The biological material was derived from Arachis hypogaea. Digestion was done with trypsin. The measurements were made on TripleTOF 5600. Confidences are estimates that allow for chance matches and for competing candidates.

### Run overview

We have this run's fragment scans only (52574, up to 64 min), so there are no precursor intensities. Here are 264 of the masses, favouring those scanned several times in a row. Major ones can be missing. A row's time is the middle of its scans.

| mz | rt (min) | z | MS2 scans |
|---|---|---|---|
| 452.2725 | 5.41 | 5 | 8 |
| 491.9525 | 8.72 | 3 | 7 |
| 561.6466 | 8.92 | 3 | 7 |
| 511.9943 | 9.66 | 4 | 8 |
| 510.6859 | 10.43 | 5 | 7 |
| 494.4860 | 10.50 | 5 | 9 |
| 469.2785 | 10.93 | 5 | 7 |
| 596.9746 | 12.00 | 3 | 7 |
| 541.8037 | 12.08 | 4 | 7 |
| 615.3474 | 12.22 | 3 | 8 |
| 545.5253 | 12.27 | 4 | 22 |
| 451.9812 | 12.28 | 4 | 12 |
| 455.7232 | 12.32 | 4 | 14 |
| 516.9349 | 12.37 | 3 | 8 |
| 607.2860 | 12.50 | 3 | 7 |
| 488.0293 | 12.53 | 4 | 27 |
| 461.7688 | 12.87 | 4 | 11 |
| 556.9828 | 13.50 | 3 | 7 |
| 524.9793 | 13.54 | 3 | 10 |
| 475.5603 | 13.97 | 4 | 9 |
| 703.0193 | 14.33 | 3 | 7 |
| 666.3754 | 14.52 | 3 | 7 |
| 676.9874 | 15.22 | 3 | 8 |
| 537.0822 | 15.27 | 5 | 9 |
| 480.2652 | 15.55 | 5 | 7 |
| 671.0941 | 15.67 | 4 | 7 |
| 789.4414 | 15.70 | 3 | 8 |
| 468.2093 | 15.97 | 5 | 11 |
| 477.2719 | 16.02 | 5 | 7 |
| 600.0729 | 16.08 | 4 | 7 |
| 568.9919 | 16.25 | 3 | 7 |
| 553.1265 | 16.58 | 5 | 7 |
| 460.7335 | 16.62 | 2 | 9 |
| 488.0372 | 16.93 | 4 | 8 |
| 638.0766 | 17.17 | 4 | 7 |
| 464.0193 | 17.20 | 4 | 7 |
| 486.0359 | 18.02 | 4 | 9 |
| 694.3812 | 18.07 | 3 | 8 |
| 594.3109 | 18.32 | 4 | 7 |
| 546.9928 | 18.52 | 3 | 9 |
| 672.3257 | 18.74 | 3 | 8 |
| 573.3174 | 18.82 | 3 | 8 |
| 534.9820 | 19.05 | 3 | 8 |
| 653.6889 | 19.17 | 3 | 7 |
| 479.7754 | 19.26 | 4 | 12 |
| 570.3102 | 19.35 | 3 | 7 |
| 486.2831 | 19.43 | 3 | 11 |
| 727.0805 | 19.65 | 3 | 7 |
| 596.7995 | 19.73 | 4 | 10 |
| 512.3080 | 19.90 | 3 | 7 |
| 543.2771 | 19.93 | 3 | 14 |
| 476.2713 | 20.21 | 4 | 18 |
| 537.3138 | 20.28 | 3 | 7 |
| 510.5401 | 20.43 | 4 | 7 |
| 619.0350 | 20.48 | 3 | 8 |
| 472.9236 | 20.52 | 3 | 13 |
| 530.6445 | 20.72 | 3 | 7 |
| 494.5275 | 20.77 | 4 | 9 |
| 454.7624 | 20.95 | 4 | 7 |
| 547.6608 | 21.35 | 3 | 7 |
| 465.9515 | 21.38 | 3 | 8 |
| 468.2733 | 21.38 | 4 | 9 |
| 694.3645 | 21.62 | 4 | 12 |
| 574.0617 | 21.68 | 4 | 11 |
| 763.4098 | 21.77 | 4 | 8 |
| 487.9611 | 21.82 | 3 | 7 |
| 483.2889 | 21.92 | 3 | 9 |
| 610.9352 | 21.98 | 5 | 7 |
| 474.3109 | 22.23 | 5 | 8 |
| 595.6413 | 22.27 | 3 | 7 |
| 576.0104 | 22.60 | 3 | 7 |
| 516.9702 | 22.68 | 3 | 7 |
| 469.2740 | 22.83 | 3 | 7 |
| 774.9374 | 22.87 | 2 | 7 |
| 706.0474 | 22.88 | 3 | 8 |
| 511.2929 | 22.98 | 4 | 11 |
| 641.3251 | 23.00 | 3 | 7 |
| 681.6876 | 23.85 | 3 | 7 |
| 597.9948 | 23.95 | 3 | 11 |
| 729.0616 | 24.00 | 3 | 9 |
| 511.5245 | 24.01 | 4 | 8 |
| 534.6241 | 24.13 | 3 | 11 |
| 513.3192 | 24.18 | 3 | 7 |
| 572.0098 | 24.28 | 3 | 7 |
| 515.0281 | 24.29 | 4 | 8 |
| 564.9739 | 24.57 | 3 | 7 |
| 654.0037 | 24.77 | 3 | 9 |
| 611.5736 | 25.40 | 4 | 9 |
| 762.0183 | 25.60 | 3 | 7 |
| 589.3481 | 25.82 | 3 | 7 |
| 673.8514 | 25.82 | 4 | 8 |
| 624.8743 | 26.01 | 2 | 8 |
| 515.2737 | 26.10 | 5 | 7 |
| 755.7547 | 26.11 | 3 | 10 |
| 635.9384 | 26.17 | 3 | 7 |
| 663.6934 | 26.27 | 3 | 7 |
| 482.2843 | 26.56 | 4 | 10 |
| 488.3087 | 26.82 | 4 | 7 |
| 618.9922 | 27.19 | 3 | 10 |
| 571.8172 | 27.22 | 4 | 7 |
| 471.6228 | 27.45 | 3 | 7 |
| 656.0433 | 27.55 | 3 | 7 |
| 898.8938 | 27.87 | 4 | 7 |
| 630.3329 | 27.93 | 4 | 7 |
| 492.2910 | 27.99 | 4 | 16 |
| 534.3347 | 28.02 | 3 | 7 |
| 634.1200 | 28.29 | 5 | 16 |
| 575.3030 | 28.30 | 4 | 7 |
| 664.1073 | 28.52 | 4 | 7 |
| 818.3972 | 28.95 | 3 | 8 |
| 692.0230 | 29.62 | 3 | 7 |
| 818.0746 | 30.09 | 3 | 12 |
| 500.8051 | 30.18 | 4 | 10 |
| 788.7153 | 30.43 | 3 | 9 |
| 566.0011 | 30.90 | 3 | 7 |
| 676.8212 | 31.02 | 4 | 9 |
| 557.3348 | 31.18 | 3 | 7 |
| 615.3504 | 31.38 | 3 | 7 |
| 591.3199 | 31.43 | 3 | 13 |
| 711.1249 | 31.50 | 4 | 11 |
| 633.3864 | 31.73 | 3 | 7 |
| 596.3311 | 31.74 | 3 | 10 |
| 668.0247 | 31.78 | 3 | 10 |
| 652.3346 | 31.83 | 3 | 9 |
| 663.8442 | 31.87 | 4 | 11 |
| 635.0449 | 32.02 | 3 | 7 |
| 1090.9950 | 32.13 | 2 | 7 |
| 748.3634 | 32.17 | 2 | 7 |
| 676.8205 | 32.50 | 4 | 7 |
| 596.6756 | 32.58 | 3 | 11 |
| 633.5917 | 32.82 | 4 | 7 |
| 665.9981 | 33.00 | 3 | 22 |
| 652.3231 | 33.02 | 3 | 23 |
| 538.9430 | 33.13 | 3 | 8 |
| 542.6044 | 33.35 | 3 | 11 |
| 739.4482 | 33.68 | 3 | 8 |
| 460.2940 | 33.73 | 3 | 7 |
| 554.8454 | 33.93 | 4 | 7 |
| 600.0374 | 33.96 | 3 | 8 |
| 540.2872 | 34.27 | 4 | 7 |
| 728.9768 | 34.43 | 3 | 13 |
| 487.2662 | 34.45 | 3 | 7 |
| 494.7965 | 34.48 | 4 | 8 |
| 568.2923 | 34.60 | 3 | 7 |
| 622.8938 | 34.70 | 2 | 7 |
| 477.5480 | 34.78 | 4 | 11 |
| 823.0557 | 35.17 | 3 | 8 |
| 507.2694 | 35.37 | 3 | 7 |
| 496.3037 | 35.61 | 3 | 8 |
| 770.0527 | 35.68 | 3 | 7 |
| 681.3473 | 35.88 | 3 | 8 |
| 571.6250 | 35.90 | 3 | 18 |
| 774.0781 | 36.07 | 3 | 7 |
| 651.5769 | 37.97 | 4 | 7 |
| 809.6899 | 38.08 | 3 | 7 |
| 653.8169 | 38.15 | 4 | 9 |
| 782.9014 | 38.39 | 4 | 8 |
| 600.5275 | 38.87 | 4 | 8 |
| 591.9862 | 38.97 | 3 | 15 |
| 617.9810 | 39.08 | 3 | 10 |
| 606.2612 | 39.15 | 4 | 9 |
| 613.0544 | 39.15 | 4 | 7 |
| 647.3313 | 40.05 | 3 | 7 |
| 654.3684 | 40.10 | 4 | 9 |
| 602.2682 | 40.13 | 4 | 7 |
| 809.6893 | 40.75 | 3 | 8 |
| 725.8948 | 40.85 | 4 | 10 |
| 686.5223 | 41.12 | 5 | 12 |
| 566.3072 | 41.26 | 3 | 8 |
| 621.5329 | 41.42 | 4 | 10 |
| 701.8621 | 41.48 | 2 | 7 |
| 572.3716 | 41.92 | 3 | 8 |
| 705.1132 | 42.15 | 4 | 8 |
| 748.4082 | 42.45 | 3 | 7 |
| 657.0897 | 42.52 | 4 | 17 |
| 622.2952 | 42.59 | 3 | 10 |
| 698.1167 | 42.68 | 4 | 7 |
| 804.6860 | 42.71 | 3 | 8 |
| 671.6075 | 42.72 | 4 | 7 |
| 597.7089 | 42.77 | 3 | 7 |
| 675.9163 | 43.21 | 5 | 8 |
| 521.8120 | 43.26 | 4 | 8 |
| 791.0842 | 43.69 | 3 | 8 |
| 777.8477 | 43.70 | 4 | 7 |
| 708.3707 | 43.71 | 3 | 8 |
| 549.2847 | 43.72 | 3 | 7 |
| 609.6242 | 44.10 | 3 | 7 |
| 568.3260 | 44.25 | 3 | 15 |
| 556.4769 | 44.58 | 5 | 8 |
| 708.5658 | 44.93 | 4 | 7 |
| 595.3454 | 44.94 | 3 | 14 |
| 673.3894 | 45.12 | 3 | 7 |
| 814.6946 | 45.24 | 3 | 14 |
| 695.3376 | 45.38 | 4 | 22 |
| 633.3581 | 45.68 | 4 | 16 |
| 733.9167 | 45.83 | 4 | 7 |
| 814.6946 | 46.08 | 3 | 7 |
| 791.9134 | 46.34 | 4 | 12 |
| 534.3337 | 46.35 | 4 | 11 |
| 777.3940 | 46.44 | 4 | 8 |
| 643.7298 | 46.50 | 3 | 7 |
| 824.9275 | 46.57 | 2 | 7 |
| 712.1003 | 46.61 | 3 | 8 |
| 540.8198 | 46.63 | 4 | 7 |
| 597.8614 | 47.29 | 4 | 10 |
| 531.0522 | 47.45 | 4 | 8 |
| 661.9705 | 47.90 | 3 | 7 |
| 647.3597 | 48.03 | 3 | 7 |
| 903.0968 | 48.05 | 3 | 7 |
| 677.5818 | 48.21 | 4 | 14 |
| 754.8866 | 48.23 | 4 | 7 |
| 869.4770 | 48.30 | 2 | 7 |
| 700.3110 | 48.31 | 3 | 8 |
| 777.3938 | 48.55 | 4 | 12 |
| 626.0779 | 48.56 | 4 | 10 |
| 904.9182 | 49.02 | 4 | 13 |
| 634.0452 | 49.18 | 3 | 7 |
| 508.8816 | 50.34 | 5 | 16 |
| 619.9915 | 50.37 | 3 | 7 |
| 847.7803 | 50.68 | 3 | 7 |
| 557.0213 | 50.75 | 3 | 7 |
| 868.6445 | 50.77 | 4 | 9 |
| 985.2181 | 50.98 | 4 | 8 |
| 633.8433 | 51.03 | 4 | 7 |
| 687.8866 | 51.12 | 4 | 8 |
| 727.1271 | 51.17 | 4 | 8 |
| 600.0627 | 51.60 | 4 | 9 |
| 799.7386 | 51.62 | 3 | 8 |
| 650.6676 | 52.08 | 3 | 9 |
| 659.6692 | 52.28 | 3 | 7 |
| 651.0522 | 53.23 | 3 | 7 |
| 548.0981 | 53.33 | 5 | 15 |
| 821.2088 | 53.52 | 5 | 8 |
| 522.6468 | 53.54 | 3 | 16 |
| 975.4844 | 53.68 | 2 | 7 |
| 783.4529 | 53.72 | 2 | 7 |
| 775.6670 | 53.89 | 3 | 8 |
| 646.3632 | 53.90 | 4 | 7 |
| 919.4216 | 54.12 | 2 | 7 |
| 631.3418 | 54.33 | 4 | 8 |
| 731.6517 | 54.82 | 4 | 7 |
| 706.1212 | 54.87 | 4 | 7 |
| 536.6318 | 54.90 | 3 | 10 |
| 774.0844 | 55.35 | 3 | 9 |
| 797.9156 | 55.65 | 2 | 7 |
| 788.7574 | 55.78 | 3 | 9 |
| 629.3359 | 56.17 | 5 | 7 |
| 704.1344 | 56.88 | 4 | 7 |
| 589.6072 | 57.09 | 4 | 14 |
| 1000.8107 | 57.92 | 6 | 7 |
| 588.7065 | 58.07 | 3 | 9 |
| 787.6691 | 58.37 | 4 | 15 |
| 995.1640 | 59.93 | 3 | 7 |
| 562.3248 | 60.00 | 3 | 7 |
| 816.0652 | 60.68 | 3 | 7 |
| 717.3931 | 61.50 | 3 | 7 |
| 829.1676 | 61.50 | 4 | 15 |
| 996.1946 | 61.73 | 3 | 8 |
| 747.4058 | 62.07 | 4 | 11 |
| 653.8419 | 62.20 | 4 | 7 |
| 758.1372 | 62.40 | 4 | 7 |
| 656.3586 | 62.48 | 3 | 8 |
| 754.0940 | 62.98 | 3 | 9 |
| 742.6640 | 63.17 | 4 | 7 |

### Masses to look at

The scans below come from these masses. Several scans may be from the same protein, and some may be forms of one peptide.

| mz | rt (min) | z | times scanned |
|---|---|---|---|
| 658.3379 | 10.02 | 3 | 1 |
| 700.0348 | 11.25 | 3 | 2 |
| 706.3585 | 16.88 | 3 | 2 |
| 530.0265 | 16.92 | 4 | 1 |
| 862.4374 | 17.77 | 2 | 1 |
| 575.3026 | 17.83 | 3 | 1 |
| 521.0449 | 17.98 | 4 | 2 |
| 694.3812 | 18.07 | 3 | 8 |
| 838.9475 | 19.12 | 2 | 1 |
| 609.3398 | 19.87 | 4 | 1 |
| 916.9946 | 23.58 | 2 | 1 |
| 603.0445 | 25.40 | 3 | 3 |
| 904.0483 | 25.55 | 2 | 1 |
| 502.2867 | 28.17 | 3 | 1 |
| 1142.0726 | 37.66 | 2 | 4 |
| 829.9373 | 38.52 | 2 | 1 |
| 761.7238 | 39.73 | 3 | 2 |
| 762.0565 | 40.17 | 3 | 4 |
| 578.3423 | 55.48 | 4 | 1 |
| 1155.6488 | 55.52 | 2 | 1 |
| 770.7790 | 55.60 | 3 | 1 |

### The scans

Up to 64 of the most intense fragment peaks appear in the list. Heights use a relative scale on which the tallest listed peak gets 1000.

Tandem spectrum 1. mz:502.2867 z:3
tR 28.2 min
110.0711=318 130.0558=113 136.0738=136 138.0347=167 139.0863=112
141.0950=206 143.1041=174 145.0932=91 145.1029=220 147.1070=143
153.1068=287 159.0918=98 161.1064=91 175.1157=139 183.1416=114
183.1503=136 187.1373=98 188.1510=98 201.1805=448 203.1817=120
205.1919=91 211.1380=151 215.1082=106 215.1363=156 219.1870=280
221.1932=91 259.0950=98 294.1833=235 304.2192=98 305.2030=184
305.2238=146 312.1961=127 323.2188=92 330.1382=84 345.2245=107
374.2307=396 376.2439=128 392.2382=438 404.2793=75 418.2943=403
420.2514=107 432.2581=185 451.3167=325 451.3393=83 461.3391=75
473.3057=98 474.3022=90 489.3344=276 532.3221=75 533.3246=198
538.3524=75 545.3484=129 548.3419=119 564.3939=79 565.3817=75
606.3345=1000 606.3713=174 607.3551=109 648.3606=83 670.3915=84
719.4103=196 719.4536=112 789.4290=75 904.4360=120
Top hit: [iTRAQ8plex]-LALNEDLSIGR (90%)
Explained peaks:
- 175.12: y1 +R
- 345.22: y3 +IG
- 432.26: y4 +S
- 545.35: y5 +L
- 418.29: b1 +[iTRAQ8plex]-L
- 489.33: b2 +A
- 461.34: a2

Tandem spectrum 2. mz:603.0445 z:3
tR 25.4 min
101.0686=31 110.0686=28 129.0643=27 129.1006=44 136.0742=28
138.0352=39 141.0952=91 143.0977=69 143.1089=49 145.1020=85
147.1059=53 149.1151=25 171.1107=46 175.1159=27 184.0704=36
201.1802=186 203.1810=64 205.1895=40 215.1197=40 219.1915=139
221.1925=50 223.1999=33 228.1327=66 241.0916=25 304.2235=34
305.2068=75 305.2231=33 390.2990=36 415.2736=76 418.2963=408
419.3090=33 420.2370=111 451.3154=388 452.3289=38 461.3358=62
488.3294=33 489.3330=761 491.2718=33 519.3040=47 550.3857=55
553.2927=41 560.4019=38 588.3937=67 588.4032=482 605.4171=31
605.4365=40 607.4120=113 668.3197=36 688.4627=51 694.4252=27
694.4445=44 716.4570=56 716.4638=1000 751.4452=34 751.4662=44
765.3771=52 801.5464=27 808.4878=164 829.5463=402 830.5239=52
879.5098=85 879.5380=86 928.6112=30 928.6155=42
Top hit: [iTRAQ8plex]-LAVQLVAGGSGVK[iTRAQ8plex] (99%)
Explained peaks:
- 451.32: y1 +K[iTRAQ8plex]
- 550.39: y2 +V
- 607.41: y3 +G
- 694.44: y4 +S
- 751.47: y5 +G
- 808.49: y6 +G
- 879.51: y7 +A
- 418.30: b1 +[iTRAQ8plex]-L
- 489.33: b2 +A
- 588.40: b3 +V
- 716.46: b4 +Q
- 829.55: b5 +L
- 928.61: b6 +V
- 390.30: a1
- 461.34: a2
- 560.40: a3
- 688.46: a4
- 801.55: a5
- 129.06: int(AG)
- 228.13: int(VQ)

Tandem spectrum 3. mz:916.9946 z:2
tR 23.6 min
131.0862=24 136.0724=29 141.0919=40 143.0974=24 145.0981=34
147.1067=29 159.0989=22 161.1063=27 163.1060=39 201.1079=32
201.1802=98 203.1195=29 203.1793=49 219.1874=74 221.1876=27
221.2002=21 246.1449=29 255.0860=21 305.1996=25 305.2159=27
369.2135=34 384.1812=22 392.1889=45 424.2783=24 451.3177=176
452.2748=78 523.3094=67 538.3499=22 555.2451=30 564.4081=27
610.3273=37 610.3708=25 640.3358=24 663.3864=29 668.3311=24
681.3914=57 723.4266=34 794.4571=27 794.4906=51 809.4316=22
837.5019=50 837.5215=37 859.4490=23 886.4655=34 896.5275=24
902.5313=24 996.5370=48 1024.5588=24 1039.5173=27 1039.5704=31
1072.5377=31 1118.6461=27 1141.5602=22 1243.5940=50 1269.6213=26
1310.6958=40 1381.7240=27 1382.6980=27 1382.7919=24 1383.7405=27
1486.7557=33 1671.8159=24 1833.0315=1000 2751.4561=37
Top hit: [iTRAQ8plex]-FASAISDSGEIK[iTRAQ8plex] (99%)
Explained peaks:
- 451.32: y1 +K[iTRAQ8plex]
- 564.41: y2 +I
- 837.50: y5 +SGE
- 1039.57: y7 +SD
- 1310.70: y10 +SAI
- 1381.72: y11 +A
- 452.27: b1 +[iTRAQ8plex]-F
- 523.31: b2 +A
- 681.39: b4 +SA
- 794.46: b5 +I
- 996.54: b7 +SD
- 1269.62: b10 +SGE
- 1382.70: b11 +I
- 663.39: b4-H2O
- 424.28: a1

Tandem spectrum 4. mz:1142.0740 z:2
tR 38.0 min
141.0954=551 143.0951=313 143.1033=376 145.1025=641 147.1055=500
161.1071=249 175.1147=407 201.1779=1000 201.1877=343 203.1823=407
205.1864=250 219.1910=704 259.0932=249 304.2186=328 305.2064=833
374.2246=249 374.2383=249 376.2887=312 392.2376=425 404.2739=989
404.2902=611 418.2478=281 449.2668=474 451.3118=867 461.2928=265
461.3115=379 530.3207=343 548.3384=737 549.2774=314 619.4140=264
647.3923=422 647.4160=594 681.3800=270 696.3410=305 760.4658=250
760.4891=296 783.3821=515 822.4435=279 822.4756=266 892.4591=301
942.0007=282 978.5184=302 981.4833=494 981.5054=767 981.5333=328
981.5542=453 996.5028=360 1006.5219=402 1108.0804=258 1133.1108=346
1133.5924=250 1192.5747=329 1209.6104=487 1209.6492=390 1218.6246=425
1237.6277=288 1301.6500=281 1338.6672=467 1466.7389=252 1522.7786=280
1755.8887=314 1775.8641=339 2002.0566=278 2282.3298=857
Top hit: [iTRAQ8plex]-VGSVLGQENVNVSFMSVGR (99%)
Explained peaks:
- 418.25: y4
- 549.28: y5 +M
- 696.34: y6 +F
- 783.38: y7 +S
- 996.50: y9 +NV
- 1209.61: y11 +NV
- 1338.67: y12 +E
- 404.27: b1 +[iTRAQ8plex]-V
- 461.31: b2 +G
- 548.34: b3 +S
- 647.39: b4 +V
- 760.49: b5 +L
- 1192.57: y11-NH3
- 530.32: b3-H2O
- 376.29: a1
- 619.41: a4
- 1133.11: p-H2O++
- 1133.59: p-NH3++

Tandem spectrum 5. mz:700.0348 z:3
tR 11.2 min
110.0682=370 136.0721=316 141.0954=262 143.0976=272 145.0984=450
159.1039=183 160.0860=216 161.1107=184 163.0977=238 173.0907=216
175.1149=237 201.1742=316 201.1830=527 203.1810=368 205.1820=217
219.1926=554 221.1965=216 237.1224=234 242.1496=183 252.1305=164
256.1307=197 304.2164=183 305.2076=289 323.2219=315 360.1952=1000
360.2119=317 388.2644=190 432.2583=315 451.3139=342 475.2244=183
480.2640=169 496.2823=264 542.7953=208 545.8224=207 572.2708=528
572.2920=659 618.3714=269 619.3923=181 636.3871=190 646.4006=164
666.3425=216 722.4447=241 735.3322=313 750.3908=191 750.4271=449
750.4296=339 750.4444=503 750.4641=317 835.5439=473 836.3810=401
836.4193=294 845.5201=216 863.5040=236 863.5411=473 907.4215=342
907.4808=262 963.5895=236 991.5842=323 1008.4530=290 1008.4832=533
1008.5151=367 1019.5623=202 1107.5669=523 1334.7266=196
Top hit: unassigned

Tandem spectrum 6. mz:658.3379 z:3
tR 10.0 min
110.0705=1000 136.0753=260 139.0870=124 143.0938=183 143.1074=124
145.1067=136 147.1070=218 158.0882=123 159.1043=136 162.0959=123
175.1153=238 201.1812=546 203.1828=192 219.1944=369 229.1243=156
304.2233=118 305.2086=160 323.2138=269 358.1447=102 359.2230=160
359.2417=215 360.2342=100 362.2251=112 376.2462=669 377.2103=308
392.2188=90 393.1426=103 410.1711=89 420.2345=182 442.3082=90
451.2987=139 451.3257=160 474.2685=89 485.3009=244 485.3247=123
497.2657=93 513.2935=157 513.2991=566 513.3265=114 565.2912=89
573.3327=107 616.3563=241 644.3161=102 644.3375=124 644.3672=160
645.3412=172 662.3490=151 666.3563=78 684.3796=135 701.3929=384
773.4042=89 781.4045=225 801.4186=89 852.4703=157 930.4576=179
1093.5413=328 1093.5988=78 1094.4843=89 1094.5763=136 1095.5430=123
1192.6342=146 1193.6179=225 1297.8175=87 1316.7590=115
Top hit: [iTRAQ8plex]-AHMHVYNDQVDLAR (99%)
Explained peaks:
- 359.24: y3 +LAR
- 474.27: y4 +D
- 573.33: y5 +V
- 701.39: y6 +Q
- 930.46: y8 +ND
- 1093.54: y9 +Y
- 376.25: b1 +[iTRAQ8plex]-A
- 513.30: b2 +H
- 644.34: b3 +M
- 781.40: b4 +H
- 229.12: y4-NH3++
- 684.38: y6-NH3
- 616.36: a3
- 110.07: imm. H
- 136.08: imm. Y
- 305.21: tag ion

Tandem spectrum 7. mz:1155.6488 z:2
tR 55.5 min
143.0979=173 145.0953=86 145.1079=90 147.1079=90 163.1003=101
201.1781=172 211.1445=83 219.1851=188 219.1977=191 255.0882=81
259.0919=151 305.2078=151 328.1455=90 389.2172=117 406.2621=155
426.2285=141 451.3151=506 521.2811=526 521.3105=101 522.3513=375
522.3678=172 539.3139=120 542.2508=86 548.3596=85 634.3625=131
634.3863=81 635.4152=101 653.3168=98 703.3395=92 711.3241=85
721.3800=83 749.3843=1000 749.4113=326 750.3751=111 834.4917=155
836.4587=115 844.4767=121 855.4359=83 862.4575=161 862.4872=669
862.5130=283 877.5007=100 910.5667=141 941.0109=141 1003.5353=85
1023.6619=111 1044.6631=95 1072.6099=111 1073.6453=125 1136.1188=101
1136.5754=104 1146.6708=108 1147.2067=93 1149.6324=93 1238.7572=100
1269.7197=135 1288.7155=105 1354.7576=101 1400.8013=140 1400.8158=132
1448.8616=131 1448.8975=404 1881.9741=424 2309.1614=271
Top hit: [iTRAQ8plex]-TDLDLPISQLFQIAK[iTRAQ8plex] (99%)
Explained peaks:
- 451.32: y1 +K[iTRAQ8plex]
- 522.35: y2 +A
- 910.57: y5 +FQI
- 1023.66: y6 +L
- 1238.76: y8 +SQ
- 1448.86: y10 +PI
- 406.26: b1 +[iTRAQ8plex]-T
- 521.28: b2 +D
- 634.36: b3 +L
- 749.41: b4 +D
- 862.49: b5 +L
- 1072.61: b7 +PI
- 1400.80: b10 +SQL
- 844.48: b5-H2O
- 1269.72: b9-H2O
- 834.49: a5
- 1146.67: p-H2O++
- 389.22: int(QLF)

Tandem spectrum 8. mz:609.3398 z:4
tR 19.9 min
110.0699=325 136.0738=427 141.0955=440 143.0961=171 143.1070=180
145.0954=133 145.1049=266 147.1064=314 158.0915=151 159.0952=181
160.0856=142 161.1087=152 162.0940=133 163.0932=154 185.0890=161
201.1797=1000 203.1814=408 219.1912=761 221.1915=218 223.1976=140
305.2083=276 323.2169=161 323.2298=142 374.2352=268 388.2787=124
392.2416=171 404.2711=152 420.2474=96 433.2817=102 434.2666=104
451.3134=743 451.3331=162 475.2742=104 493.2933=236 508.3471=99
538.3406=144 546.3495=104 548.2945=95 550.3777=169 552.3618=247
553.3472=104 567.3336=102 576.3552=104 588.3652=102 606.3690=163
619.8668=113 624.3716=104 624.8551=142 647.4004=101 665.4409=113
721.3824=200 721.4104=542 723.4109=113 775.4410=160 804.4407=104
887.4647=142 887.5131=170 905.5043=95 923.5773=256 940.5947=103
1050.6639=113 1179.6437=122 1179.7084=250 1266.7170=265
Top hit: [iTRAQ8plex]-K[iTRAQ8plex]ADQQSILDDFNK[iTRAQ8plex] (60%); alternatively another sequence or form (40%)
Explained peaks:
- 451.31: y1 +K[iTRAQ8plex]
- 923.58: b3 +[iTRAQ8plex]-K[iTRAQ8plex]AD
- 1179.71: b5 +QQ
- 1266.72: b6 +S
- 624.86: b6-H2O++

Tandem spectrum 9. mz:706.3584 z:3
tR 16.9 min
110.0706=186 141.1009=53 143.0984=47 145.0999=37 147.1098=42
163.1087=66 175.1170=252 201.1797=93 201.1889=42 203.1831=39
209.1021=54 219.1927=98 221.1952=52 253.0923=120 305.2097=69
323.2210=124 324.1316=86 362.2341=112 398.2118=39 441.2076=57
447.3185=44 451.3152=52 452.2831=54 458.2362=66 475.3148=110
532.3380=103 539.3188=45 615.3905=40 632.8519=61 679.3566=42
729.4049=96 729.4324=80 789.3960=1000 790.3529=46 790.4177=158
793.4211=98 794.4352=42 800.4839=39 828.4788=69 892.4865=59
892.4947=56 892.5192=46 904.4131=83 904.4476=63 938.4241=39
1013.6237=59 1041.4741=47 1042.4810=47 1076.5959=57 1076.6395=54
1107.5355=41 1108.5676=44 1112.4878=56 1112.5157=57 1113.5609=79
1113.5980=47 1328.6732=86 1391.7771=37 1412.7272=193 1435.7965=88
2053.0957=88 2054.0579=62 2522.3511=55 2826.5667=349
Top hit: [iTRAQ8plex]-GLGM[Oxidation]NVIAHDPYAPADR (99%)
Explained peaks:
- 175.12: y1 +R
- 458.24: y4 +PAD
- 789.40: y7 +PYA
- 904.41: y8 +D
- 1041.47: y9 +H
- 1112.52: y10 +A
- 362.23: b1 +[iTRAQ8plex]-G
- 475.31: b2 +L
- 532.34: b3 +G
- 793.42: b5 +M[Oxidation]N
- 892.49: b6 +V
- 1076.60: b8 +IA
- 1328.67: b10 +HD
- 441.21: y4-NH3
- 447.32: a2
- 209.10: int(AH)
- 253.09: int(HD)
- 324.13: int(AHD)
- 110.07: imm. H
- 305.21: tag ion
- 1042.48: y9 isotope

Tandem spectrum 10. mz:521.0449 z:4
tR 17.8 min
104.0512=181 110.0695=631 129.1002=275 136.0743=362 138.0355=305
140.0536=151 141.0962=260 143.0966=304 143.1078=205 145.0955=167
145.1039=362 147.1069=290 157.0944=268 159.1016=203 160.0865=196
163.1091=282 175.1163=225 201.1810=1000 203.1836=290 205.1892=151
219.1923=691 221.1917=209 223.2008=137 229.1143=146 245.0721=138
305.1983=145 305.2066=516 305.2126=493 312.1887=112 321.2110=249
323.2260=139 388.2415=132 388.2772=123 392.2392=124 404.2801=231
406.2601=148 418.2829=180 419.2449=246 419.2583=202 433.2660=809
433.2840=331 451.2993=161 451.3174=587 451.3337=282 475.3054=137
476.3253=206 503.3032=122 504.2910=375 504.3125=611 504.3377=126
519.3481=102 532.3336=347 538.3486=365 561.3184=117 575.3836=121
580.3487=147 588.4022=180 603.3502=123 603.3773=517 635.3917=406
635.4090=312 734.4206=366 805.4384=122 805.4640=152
Top hit: [iTRAQ8plex]-QAVMAIGVDEQPSK[iTRAQ8plex] (99%)
Explained peaks:
- 451.32: y1 +K[iTRAQ8plex]
- 538.35: y2 +S
- 635.41: y3 +P
- 433.27: b1 +[iTRAQ8plex]-Q
- 504.31: b2 +A
- 603.38: b3 +V
- 734.42: b4 +M
- 805.46: b5 +A
- 575.38: a3
- 104.05: imm. M
- 305.21: tag ion

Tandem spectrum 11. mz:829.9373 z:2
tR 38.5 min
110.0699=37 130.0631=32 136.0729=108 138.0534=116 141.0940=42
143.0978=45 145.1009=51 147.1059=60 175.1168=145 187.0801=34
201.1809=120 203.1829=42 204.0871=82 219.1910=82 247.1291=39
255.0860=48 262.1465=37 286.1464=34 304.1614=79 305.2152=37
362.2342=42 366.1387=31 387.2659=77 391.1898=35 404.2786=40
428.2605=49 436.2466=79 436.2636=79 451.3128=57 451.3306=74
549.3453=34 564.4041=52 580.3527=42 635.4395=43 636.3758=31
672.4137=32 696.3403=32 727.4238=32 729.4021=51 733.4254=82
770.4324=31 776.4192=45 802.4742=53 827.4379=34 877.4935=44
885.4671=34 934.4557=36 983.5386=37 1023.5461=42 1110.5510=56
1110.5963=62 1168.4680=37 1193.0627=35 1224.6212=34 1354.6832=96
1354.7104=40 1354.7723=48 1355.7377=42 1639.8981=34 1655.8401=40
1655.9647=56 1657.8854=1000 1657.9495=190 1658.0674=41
Top hit: [iTRAQ8plex]-MISGMYLGDIVR (90%)
Explained peaks:
- 175.12: y1 +R
- 387.27: y3 +IV
- 672.41: y6 +LGD
- 1023.55: y9 +GMY
- 1110.55: y10 +S
- 436.25: b1 +[iTRAQ8plex]-M
- 549.35: b2 +I
- 636.38: b3 +S
- 136.07: imm. Y
- 305.22: tag ion

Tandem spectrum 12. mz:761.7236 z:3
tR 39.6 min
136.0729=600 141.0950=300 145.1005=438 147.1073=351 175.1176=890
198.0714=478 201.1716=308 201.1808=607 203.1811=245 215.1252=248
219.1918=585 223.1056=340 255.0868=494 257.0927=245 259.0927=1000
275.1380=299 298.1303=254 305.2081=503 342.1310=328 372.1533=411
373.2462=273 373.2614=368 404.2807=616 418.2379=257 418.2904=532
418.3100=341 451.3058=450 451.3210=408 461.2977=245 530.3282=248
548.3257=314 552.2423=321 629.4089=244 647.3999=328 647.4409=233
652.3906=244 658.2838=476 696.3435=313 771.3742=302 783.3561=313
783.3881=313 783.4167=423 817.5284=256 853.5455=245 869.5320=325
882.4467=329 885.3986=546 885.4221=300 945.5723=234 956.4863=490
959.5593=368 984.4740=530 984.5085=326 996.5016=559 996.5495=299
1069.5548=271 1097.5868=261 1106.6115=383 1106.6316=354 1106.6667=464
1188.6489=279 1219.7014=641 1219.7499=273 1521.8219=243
Same neutral mass as scan 4, in a different charge state, but 2 min later. Recurring here: scan 4's b1, b3, b4, y4, y6, y7 and y9.
Top hit: [iTRAQ8plex]-VGSVLGQENVNVSFMSVGR (99%)
Explained peaks:
- 175.12: y1 +R
- 418.24: y4 +SVG
- 696.34: y6 +FM
- 783.39: y7 +S
- 882.45: y8 +V
- 996.50: y9 +N
- 404.28: b1 +[iTRAQ8plex]-V
- 461.30: b2 +G
- 548.33: b3 +S
- 647.40: b4 +V
- 945.57: b7 +LGQ
- 1188.65: b9 +EN
- 530.33: b3-H2O

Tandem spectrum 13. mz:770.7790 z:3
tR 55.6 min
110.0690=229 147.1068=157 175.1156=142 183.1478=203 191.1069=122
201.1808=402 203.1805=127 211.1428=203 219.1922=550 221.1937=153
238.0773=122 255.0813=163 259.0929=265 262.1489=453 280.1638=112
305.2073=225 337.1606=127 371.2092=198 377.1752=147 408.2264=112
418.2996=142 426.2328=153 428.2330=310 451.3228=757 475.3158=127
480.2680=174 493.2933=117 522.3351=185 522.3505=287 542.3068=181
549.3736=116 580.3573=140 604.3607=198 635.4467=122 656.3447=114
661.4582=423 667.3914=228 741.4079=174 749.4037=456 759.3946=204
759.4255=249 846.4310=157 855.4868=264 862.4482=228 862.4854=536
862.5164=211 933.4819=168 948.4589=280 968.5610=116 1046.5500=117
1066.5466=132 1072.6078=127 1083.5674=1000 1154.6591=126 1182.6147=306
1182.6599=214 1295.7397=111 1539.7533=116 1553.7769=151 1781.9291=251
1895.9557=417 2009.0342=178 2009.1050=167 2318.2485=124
Same neutral mass as scan 7, in a different charge state and at about the same time. The peaks in common include scan 7's b4, b5, b7, y1 and y2.
Top hit: [iTRAQ8plex]-TDLDLPISQLFQIAK[iTRAQ8plex] (90%)
Explained peaks:
- 451.32: y1 +K[iTRAQ8plex]
- 522.35: y2 +A
- 635.45: y3 +I
- 749.40: b4
- 862.49: b5 +L
- 1072.61: b7 +PI
- 493.29: a2

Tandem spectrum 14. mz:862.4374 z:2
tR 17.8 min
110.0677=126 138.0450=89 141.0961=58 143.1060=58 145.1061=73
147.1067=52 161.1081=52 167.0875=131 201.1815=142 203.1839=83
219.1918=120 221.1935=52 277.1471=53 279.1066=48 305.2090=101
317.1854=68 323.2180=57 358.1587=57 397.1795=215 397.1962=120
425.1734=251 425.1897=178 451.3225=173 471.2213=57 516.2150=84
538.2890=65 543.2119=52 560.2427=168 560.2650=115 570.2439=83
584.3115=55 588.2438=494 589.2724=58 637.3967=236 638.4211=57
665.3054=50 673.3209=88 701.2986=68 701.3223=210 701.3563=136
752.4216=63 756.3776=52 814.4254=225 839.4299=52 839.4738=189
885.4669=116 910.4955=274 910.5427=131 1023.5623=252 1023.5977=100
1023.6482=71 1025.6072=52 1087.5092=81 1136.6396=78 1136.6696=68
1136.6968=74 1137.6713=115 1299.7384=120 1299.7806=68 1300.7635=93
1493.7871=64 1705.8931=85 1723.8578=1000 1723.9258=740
Top hit: TEGHYIIASDWK[iTRAQ8plex] (99%)
Explained peaks:
- 451.32: y1 +K[iTRAQ8plex]
- 637.40: y2 +W
- 752.42: y3 +D
- 910.50: y5 +AS
- 1023.56: y6 +I
- 1136.67: y7 +I
- 1299.74: y8 +Y
- 1493.79: y10 +GH
- 425.17: b4
- 588.24: b5 +Y
- 701.32: b6 +I
- 814.43: b7 +I
- 1087.51: b10 +ASD

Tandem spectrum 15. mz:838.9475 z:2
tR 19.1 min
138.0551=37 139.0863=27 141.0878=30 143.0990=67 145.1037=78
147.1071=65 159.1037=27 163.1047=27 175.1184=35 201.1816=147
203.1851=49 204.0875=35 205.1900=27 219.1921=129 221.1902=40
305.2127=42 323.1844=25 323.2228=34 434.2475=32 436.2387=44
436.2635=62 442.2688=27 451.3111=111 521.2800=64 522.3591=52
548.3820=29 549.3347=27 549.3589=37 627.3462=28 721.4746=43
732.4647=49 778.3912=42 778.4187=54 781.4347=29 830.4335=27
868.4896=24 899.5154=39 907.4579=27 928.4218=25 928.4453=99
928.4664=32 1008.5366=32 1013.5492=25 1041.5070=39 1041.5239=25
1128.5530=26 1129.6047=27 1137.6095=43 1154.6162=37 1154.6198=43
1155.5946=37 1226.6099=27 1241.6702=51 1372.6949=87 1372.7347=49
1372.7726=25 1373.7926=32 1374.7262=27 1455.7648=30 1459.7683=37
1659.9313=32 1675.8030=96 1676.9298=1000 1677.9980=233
Top hit: [iTRAQ8plex]-MLNDETFAK[iTRAQ8plex] (90%)
Explained peaks:
- 451.31: y1 +K[iTRAQ8plex]
- 522.36: y2 +A
- 899.52: y5 +ETF
- 1241.67: y8 +LND
- 549.33: b2 +[iTRAQ8plex]-ML
- 778.42: b4 +ND
- 907.46: b5 +E
- 1226.61: b8 +TFA
- 830.43: p-NH3++
- 1676.93: p
- 305.21: tag ion

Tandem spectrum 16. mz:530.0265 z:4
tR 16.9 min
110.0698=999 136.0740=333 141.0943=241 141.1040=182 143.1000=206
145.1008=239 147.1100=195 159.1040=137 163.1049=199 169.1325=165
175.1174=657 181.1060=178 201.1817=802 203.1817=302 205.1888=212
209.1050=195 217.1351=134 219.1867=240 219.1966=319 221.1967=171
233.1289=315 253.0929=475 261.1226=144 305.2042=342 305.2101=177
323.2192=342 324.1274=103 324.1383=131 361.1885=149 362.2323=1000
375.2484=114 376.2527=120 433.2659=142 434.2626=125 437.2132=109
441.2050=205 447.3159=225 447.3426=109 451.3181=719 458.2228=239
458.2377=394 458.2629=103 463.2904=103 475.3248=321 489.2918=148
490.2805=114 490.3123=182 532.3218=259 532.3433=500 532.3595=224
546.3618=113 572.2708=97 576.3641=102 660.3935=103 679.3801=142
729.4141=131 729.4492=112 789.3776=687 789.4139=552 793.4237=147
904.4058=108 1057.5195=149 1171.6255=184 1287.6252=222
Same neutral mass as scan 9, in a different charge state and at about the same time. Recurring here: scan 9's b1, b2, b3, b5, y1, y4, y7 and y8.
Top hit: [iTRAQ8plex]-GLGM[Oxidation]NVIAHDPYAPADR (99%)
Explained peaks:
- 175.12: y1 +R
- 361.19: y3 +AD
- 458.24: y4 +P
- 789.38: y7 +PYA
- 904.41: y8 +D
- 362.23: b1 +[iTRAQ8plex]-G
- 475.32: b2 +L
- 532.34: b3 +G
- 679.38: b4 +M[Oxidation]
- 793.42: b5 +N
- 441.21: y4-NH3
- 447.32: a2
- 437.21: int(IAHD)
- 110.07: imm. H
- 136.07: imm. Y

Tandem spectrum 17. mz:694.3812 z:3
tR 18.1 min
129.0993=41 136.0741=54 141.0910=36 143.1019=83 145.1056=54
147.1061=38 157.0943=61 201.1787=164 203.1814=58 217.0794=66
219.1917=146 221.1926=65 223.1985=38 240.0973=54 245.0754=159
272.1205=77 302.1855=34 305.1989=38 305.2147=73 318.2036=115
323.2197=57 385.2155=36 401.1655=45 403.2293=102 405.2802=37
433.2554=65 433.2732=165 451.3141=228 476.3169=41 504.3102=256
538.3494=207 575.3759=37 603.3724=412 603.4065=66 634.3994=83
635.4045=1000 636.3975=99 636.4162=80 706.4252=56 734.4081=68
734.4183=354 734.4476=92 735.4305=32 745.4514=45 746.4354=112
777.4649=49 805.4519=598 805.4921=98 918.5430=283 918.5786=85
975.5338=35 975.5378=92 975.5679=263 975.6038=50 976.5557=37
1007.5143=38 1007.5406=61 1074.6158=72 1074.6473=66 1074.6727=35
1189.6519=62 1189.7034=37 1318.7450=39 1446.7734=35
The same neutral mass as scan 10, in a different charge state and at about the same time. Shared peaks include scan 10's b1, b2, b3, b4, b5, y1, y2 and y3.
Top hit: [iTRAQ8plex]-QAVMAIGVDEQPSK[iTRAQ8plex] (99%)
Explained peaks:
- 451.31: y1 +K[iTRAQ8plex]
- 538.35: y2 +S
- 635.40: y3 +P
- 318.20: y3++
- 1007.54: y6 +DEQ
- 433.27: b1 +[iTRAQ8plex]-Q
- 504.31: b2 +A
- 603.37: b3 +V
- 734.42: b4 +M
- 805.45: b5 +A
- 918.54: b6 +I
- 975.57: b7 +G
- 1074.62: b8 +V
- 1189.65: b9 +D
- 1446.77: b11 +EQ
- 745.45: y4-H2O
- 746.44: y4-NH3
- 405.28: a1
- 476.32: a2
- 575.38: a3
- 706.43: a4
- 777.46: a5
- 245.08: int(DE)
- 401.17: int(GVDE)
- 305.21: tag ion

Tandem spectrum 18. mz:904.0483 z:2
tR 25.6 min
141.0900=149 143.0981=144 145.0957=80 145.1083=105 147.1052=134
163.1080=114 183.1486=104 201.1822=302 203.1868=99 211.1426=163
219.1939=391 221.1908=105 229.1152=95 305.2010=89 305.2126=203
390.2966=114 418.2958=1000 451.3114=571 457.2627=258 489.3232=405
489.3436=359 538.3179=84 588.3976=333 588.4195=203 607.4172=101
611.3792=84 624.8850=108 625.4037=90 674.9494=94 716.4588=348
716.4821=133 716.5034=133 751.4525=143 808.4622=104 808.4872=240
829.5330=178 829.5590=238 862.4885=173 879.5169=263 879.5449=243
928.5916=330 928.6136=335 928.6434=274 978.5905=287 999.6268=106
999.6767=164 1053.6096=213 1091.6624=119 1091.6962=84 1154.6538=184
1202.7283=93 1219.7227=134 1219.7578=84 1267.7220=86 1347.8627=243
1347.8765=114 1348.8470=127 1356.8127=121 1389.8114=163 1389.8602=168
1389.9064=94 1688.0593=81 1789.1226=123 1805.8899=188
The same neutral mass as scan 2, in a different charge state and at about the same time. The peaks in common include that scan's b4, b5, b6, y1, y3, y5, y6 and y7.
Top hit: [iTRAQ8plex]-LAVQLVAGGSGVK[iTRAQ8plex] (99%)
Explained peaks:
- 451.31: y1 +K[iTRAQ8plex]
- 607.42: y3 +GV
- 751.45: y5 +GS
- 808.49: y6 +G
- 879.52: y7 +A
- 978.59: y8 +V
- 1091.66: y9 +L
- 1219.72: y10 +Q
- 1389.86: y12 +AV
- 418.30: b1 +[iTRAQ8plex]-L
- 489.34: b2 +A
- 588.40: b3 +V
- 716.46: b4 +Q
- 829.53: b5 +L
- 928.61: b6 +V
- 1356.81: b12
- 862.49: y7-NH3
- 1202.73: y10-NH3
- 390.30: a1
- 305.21: tag ion

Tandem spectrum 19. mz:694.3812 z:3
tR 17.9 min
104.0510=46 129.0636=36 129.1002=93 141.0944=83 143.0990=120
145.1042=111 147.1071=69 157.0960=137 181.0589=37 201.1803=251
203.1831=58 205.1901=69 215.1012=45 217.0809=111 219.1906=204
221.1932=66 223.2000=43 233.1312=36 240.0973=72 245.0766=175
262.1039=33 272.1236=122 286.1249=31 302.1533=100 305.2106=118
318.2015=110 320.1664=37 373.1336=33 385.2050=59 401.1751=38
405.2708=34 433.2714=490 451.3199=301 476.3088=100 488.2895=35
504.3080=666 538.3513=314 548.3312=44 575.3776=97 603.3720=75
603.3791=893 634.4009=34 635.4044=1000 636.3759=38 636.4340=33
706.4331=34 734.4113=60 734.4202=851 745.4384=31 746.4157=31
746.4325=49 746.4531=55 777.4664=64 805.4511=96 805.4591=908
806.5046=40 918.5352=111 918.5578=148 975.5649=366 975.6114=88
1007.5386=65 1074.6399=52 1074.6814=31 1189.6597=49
The same precursor as scan 17 and at about the same time. The peaks in common include scan 17's b7, b8, b9, y1, y2, y3, y3++ and y6.
Top hit: [iTRAQ8plex]-QAVMAIGVDEQPSK[iTRAQ8plex] (99%)
Explained peaks:
- 451.32: y1 +K[iTRAQ8plex]
- 538.35: y2 +S
- 635.40: y3 +P
- 318.20: y3++
- 1007.54: y6 +DEQ
- 433.27: b1 +[iTRAQ8plex]-Q
- 504.31: b2 +A
- 603.38: b3 +V
- 734.42: b4 +M
- 805.45: b5 +A
- 918.54: b6 +I
- 975.56: b7 +G
- 1074.64: b8 +V
- 1189.66: b9 +D
- 746.43: y4-NH3
- 405.27: a1
- 476.31: a2
- 575.38: a3
- 777.47: a5
- 157.10: int(GV)
- 215.10: int(VD)
- 217.08: int(DE-CO)
- 245.08: int(DE)
- 272.12: int(GVD)
- 302.15: int(AVM)
- 373.13: int(DEQ)
- 104.05: imm. M

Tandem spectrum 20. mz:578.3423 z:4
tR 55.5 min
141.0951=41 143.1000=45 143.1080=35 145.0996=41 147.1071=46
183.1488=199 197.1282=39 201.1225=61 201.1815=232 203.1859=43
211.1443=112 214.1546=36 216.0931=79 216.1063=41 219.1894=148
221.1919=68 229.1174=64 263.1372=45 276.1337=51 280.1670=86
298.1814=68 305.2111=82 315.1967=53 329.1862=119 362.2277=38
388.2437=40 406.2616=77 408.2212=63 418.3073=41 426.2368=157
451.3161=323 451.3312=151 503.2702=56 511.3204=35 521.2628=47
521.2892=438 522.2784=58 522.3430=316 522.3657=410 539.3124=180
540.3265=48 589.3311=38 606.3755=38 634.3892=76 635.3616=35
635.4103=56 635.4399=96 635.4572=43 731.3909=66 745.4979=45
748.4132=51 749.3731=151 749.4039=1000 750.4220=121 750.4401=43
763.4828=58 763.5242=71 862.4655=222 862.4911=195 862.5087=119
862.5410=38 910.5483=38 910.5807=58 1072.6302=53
The same neutral mass as scan 13, at another charge and at about the same time. Shared peaks include scan 13's b4, b5, b7, y1 and y3.
Top hit: [iTRAQ8plex]-TDLDLPISQLFQIAK[iTRAQ8plex] (99%)
Explained peaks:
- 451.32: y1 +K[iTRAQ8plex]
- 522.37: y2 +A
- 635.44: y3 +I
- 763.48: y4 +Q
- 910.58: y5 +F
- 406.26: b1 +[iTRAQ8plex]-T
- 521.29: b2 +D
- 749.40: b4 +LD
- 862.49: b5 +L
- 1072.63: b7 +PI
- 503.27: b2-H2O
- 731.39: b4-H2O
- 606.38: a3
- 183.15: int(LP-CO)
- 201.12: int(IS)
- 211.14: int(LP)
- 229.12: int(DL)
- 276.13: int(FQ)
- 329.19: int(ISQ)
- 426.24: int(PISQ)

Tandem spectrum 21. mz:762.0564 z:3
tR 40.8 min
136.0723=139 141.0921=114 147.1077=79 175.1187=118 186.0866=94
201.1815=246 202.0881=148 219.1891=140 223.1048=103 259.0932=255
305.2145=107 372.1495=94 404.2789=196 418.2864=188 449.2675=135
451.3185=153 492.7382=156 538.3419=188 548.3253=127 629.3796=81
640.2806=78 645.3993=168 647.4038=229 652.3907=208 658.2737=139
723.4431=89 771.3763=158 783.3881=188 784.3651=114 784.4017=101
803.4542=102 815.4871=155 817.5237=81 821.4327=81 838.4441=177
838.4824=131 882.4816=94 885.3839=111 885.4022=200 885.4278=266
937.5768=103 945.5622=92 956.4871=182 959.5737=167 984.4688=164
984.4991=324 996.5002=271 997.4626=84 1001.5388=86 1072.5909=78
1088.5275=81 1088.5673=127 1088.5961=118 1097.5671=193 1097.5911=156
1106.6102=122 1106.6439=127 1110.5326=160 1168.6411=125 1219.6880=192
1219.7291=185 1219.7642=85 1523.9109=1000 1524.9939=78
Top hit: [iTRAQ8plex]-VGSVLGQENVN[Deamidated]VSFMSVGR (20%); alternatively [iTRAQ8plex]-VGSVLGQEN[Deamidated]VNVSFMSVGR (20%); alternatively another sequence or form (60%)
Localization is not certain.
Explained peaks, assuming the first:
- 175.12: y1 +R
- 783.39: y7
- 997.46: y9 +N[Deamidated]V
- 404.28: b1 +[iTRAQ8plex]-V
- 548.33: b3 +GS
- 647.40: b4 +V
- 817.52: b6 +LG
- 945.56: b7 +Q

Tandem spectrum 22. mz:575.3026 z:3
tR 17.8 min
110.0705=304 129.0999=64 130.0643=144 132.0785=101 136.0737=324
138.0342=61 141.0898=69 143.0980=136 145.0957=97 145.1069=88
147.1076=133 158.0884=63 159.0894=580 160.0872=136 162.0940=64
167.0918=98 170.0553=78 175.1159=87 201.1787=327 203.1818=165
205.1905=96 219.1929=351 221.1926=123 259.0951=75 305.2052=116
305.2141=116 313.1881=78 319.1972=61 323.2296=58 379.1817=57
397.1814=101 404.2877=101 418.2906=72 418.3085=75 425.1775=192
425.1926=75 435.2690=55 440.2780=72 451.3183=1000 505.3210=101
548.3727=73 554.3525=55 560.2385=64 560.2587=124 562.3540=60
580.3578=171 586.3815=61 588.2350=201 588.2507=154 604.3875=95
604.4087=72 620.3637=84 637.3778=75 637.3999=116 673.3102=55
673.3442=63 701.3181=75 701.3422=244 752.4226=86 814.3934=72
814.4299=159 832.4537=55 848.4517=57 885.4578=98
The same neutral mass as scan 14, in a different charge state and at about the same time. Shared peaks include scan 14's b4, b5, b6, y1, y2 and y3.
Top hit: TEGHYIIASDWK[iTRAQ8plex] (99%)
Explained peaks:
- 451.32: y1 +K[iTRAQ8plex]
- 637.40: y2 +W
- 319.20: y2++
- 752.42: y3 +D
- 425.18: b4
- 588.24: b5 +Y
- 701.32: b6 +I
- 814.39: b7 +I
- 885.46: b8 +A
- 620.36: y2-NH3
- 397.18: a4
- 110.07: imm. H
- 136.07: imm. Y
- 159.09: imm. W
- 305.21: tag ion

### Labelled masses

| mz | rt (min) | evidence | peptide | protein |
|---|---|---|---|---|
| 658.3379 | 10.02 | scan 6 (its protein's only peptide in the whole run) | [iTRAQ8plex]-AHMHVYNDQVDLAR | Protein SLOW GREEN 1 (A0A445CJE1) (rests on one peptide) |
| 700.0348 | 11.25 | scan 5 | unassigned | - |
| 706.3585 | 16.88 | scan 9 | [iTRAQ8plex]-GLGM[Oxidation]NVIAHDPYAPADR | D-3-phosphoglycerate dehydrogenase (A0A444XV99) |
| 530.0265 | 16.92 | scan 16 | [iTRAQ8plex]-GLGM[Oxidation]NVIAHDPYAPADR | D-3-phosphoglycerate dehydrogenase (A0A444XV99) |
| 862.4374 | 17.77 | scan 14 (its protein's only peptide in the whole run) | TEGHYIIASDWK[iTRAQ8plex] | NAD-dependent epimerase/dehydratase domain-containing protein (A0A445CNY6) (rests on one peptide) |
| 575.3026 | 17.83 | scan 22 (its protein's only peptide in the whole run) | TEGHYIIASDWK[iTRAQ8plex] | NAD-dependent epimerase/dehydratase domain-containing protein (A0A445CNY6) (rests on one peptide) |
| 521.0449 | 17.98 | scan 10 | [iTRAQ8plex]-QAVMAIGVDEQPSK[iTRAQ8plex] | D-3-phosphoglycerate dehydrogenase (A0A444XV99) |
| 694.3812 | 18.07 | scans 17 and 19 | [iTRAQ8plex]-QAVMAIGVDEQPSK[iTRAQ8plex] | D-3-phosphoglycerate dehydrogenase (A0A444XV99) |
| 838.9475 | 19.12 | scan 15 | [iTRAQ8plex]-MLNDETFAK[iTRAQ8plex] | D-3-phosphoglycerate dehydrogenase (A0A444XV99) |
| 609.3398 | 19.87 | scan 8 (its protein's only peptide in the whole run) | [iTRAQ8plex]-K[iTRAQ8plex]ADQQSILDDFNK[iTRAQ8plex] (uncertain) | Uncharacterized protein (A0A445DJ07), if the peptide is right (rests on one peptide) |
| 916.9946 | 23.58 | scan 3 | [iTRAQ8plex]-FASAISDSGEIK[iTRAQ8plex] | D-3-phosphoglycerate dehydrogenase (A0A444XV99) |
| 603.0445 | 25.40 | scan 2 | [iTRAQ8plex]-LAVQLVAGGSGVK[iTRAQ8plex] | D-3-phosphoglycerate dehydrogenase (A0A444XV99) |
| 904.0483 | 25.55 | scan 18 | [iTRAQ8plex]-LAVQLVAGGSGVK[iTRAQ8plex] | D-3-phosphoglycerate dehydrogenase (A0A444XV99) |
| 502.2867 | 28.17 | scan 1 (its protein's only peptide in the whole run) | [iTRAQ8plex]-LALNEDLSIGR | MHD domain-containing protein (A0A444YGE5) (rests on one peptide) |
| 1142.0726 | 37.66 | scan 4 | [iTRAQ8plex]-VGSVLGQENVNVSFMSVGR | D-3-phosphoglycerate dehydrogenase (A0A444XV99) |
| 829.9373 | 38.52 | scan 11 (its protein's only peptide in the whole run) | [iTRAQ8plex]-MISGMYLGDIVR | Phosphotransferase (A0A444Z877) (rests on one peptide) |
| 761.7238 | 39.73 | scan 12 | [iTRAQ8plex]-VGSVLGQENVNVSFMSVGR | D-3-phosphoglycerate dehydrogenase (A0A444XV99) |
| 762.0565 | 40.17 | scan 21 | [iTRAQ8plex]-VGSVLGQENVN[Deamidated]VSFMSVGR (only a guess) | D-3-phosphoglycerate dehydrogenase (A0A444XV99), if the peptide is right |
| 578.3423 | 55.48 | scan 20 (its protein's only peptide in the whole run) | [iTRAQ8plex]-TDLDLPISQLFQIAK[iTRAQ8plex] | Methyltransferase type 11 domain-containing protein (A0A445BGH0) (rests on one peptide) |
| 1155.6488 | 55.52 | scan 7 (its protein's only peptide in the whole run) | [iTRAQ8plex]-TDLDLPISQLFQIAK[iTRAQ8plex] | Methyltransferase type 11 domain-containing protein (A0A445BGH0) (rests on one peptide) |
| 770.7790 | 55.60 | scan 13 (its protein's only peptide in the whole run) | [iTRAQ8plex]-TDLDLPISQLFQIAK[iTRAQ8plex] | Methyltransferase type 11 domain-containing protein (A0A445BGH0) (rests on one peptide) |

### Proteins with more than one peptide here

- Scans 2, 3, 4, 9, 10, 12, 15, 16, 17, 18 and 19: 6 peptides of D-3-phosphoglycerate dehydrogenase (Ahy_B09g099960, A0A444XV99). These scans cover residues 217-233, 267-275, 394-406, 488-499, 542-560 and 566-579 of its 599 residues. Scan 21 may belong here too.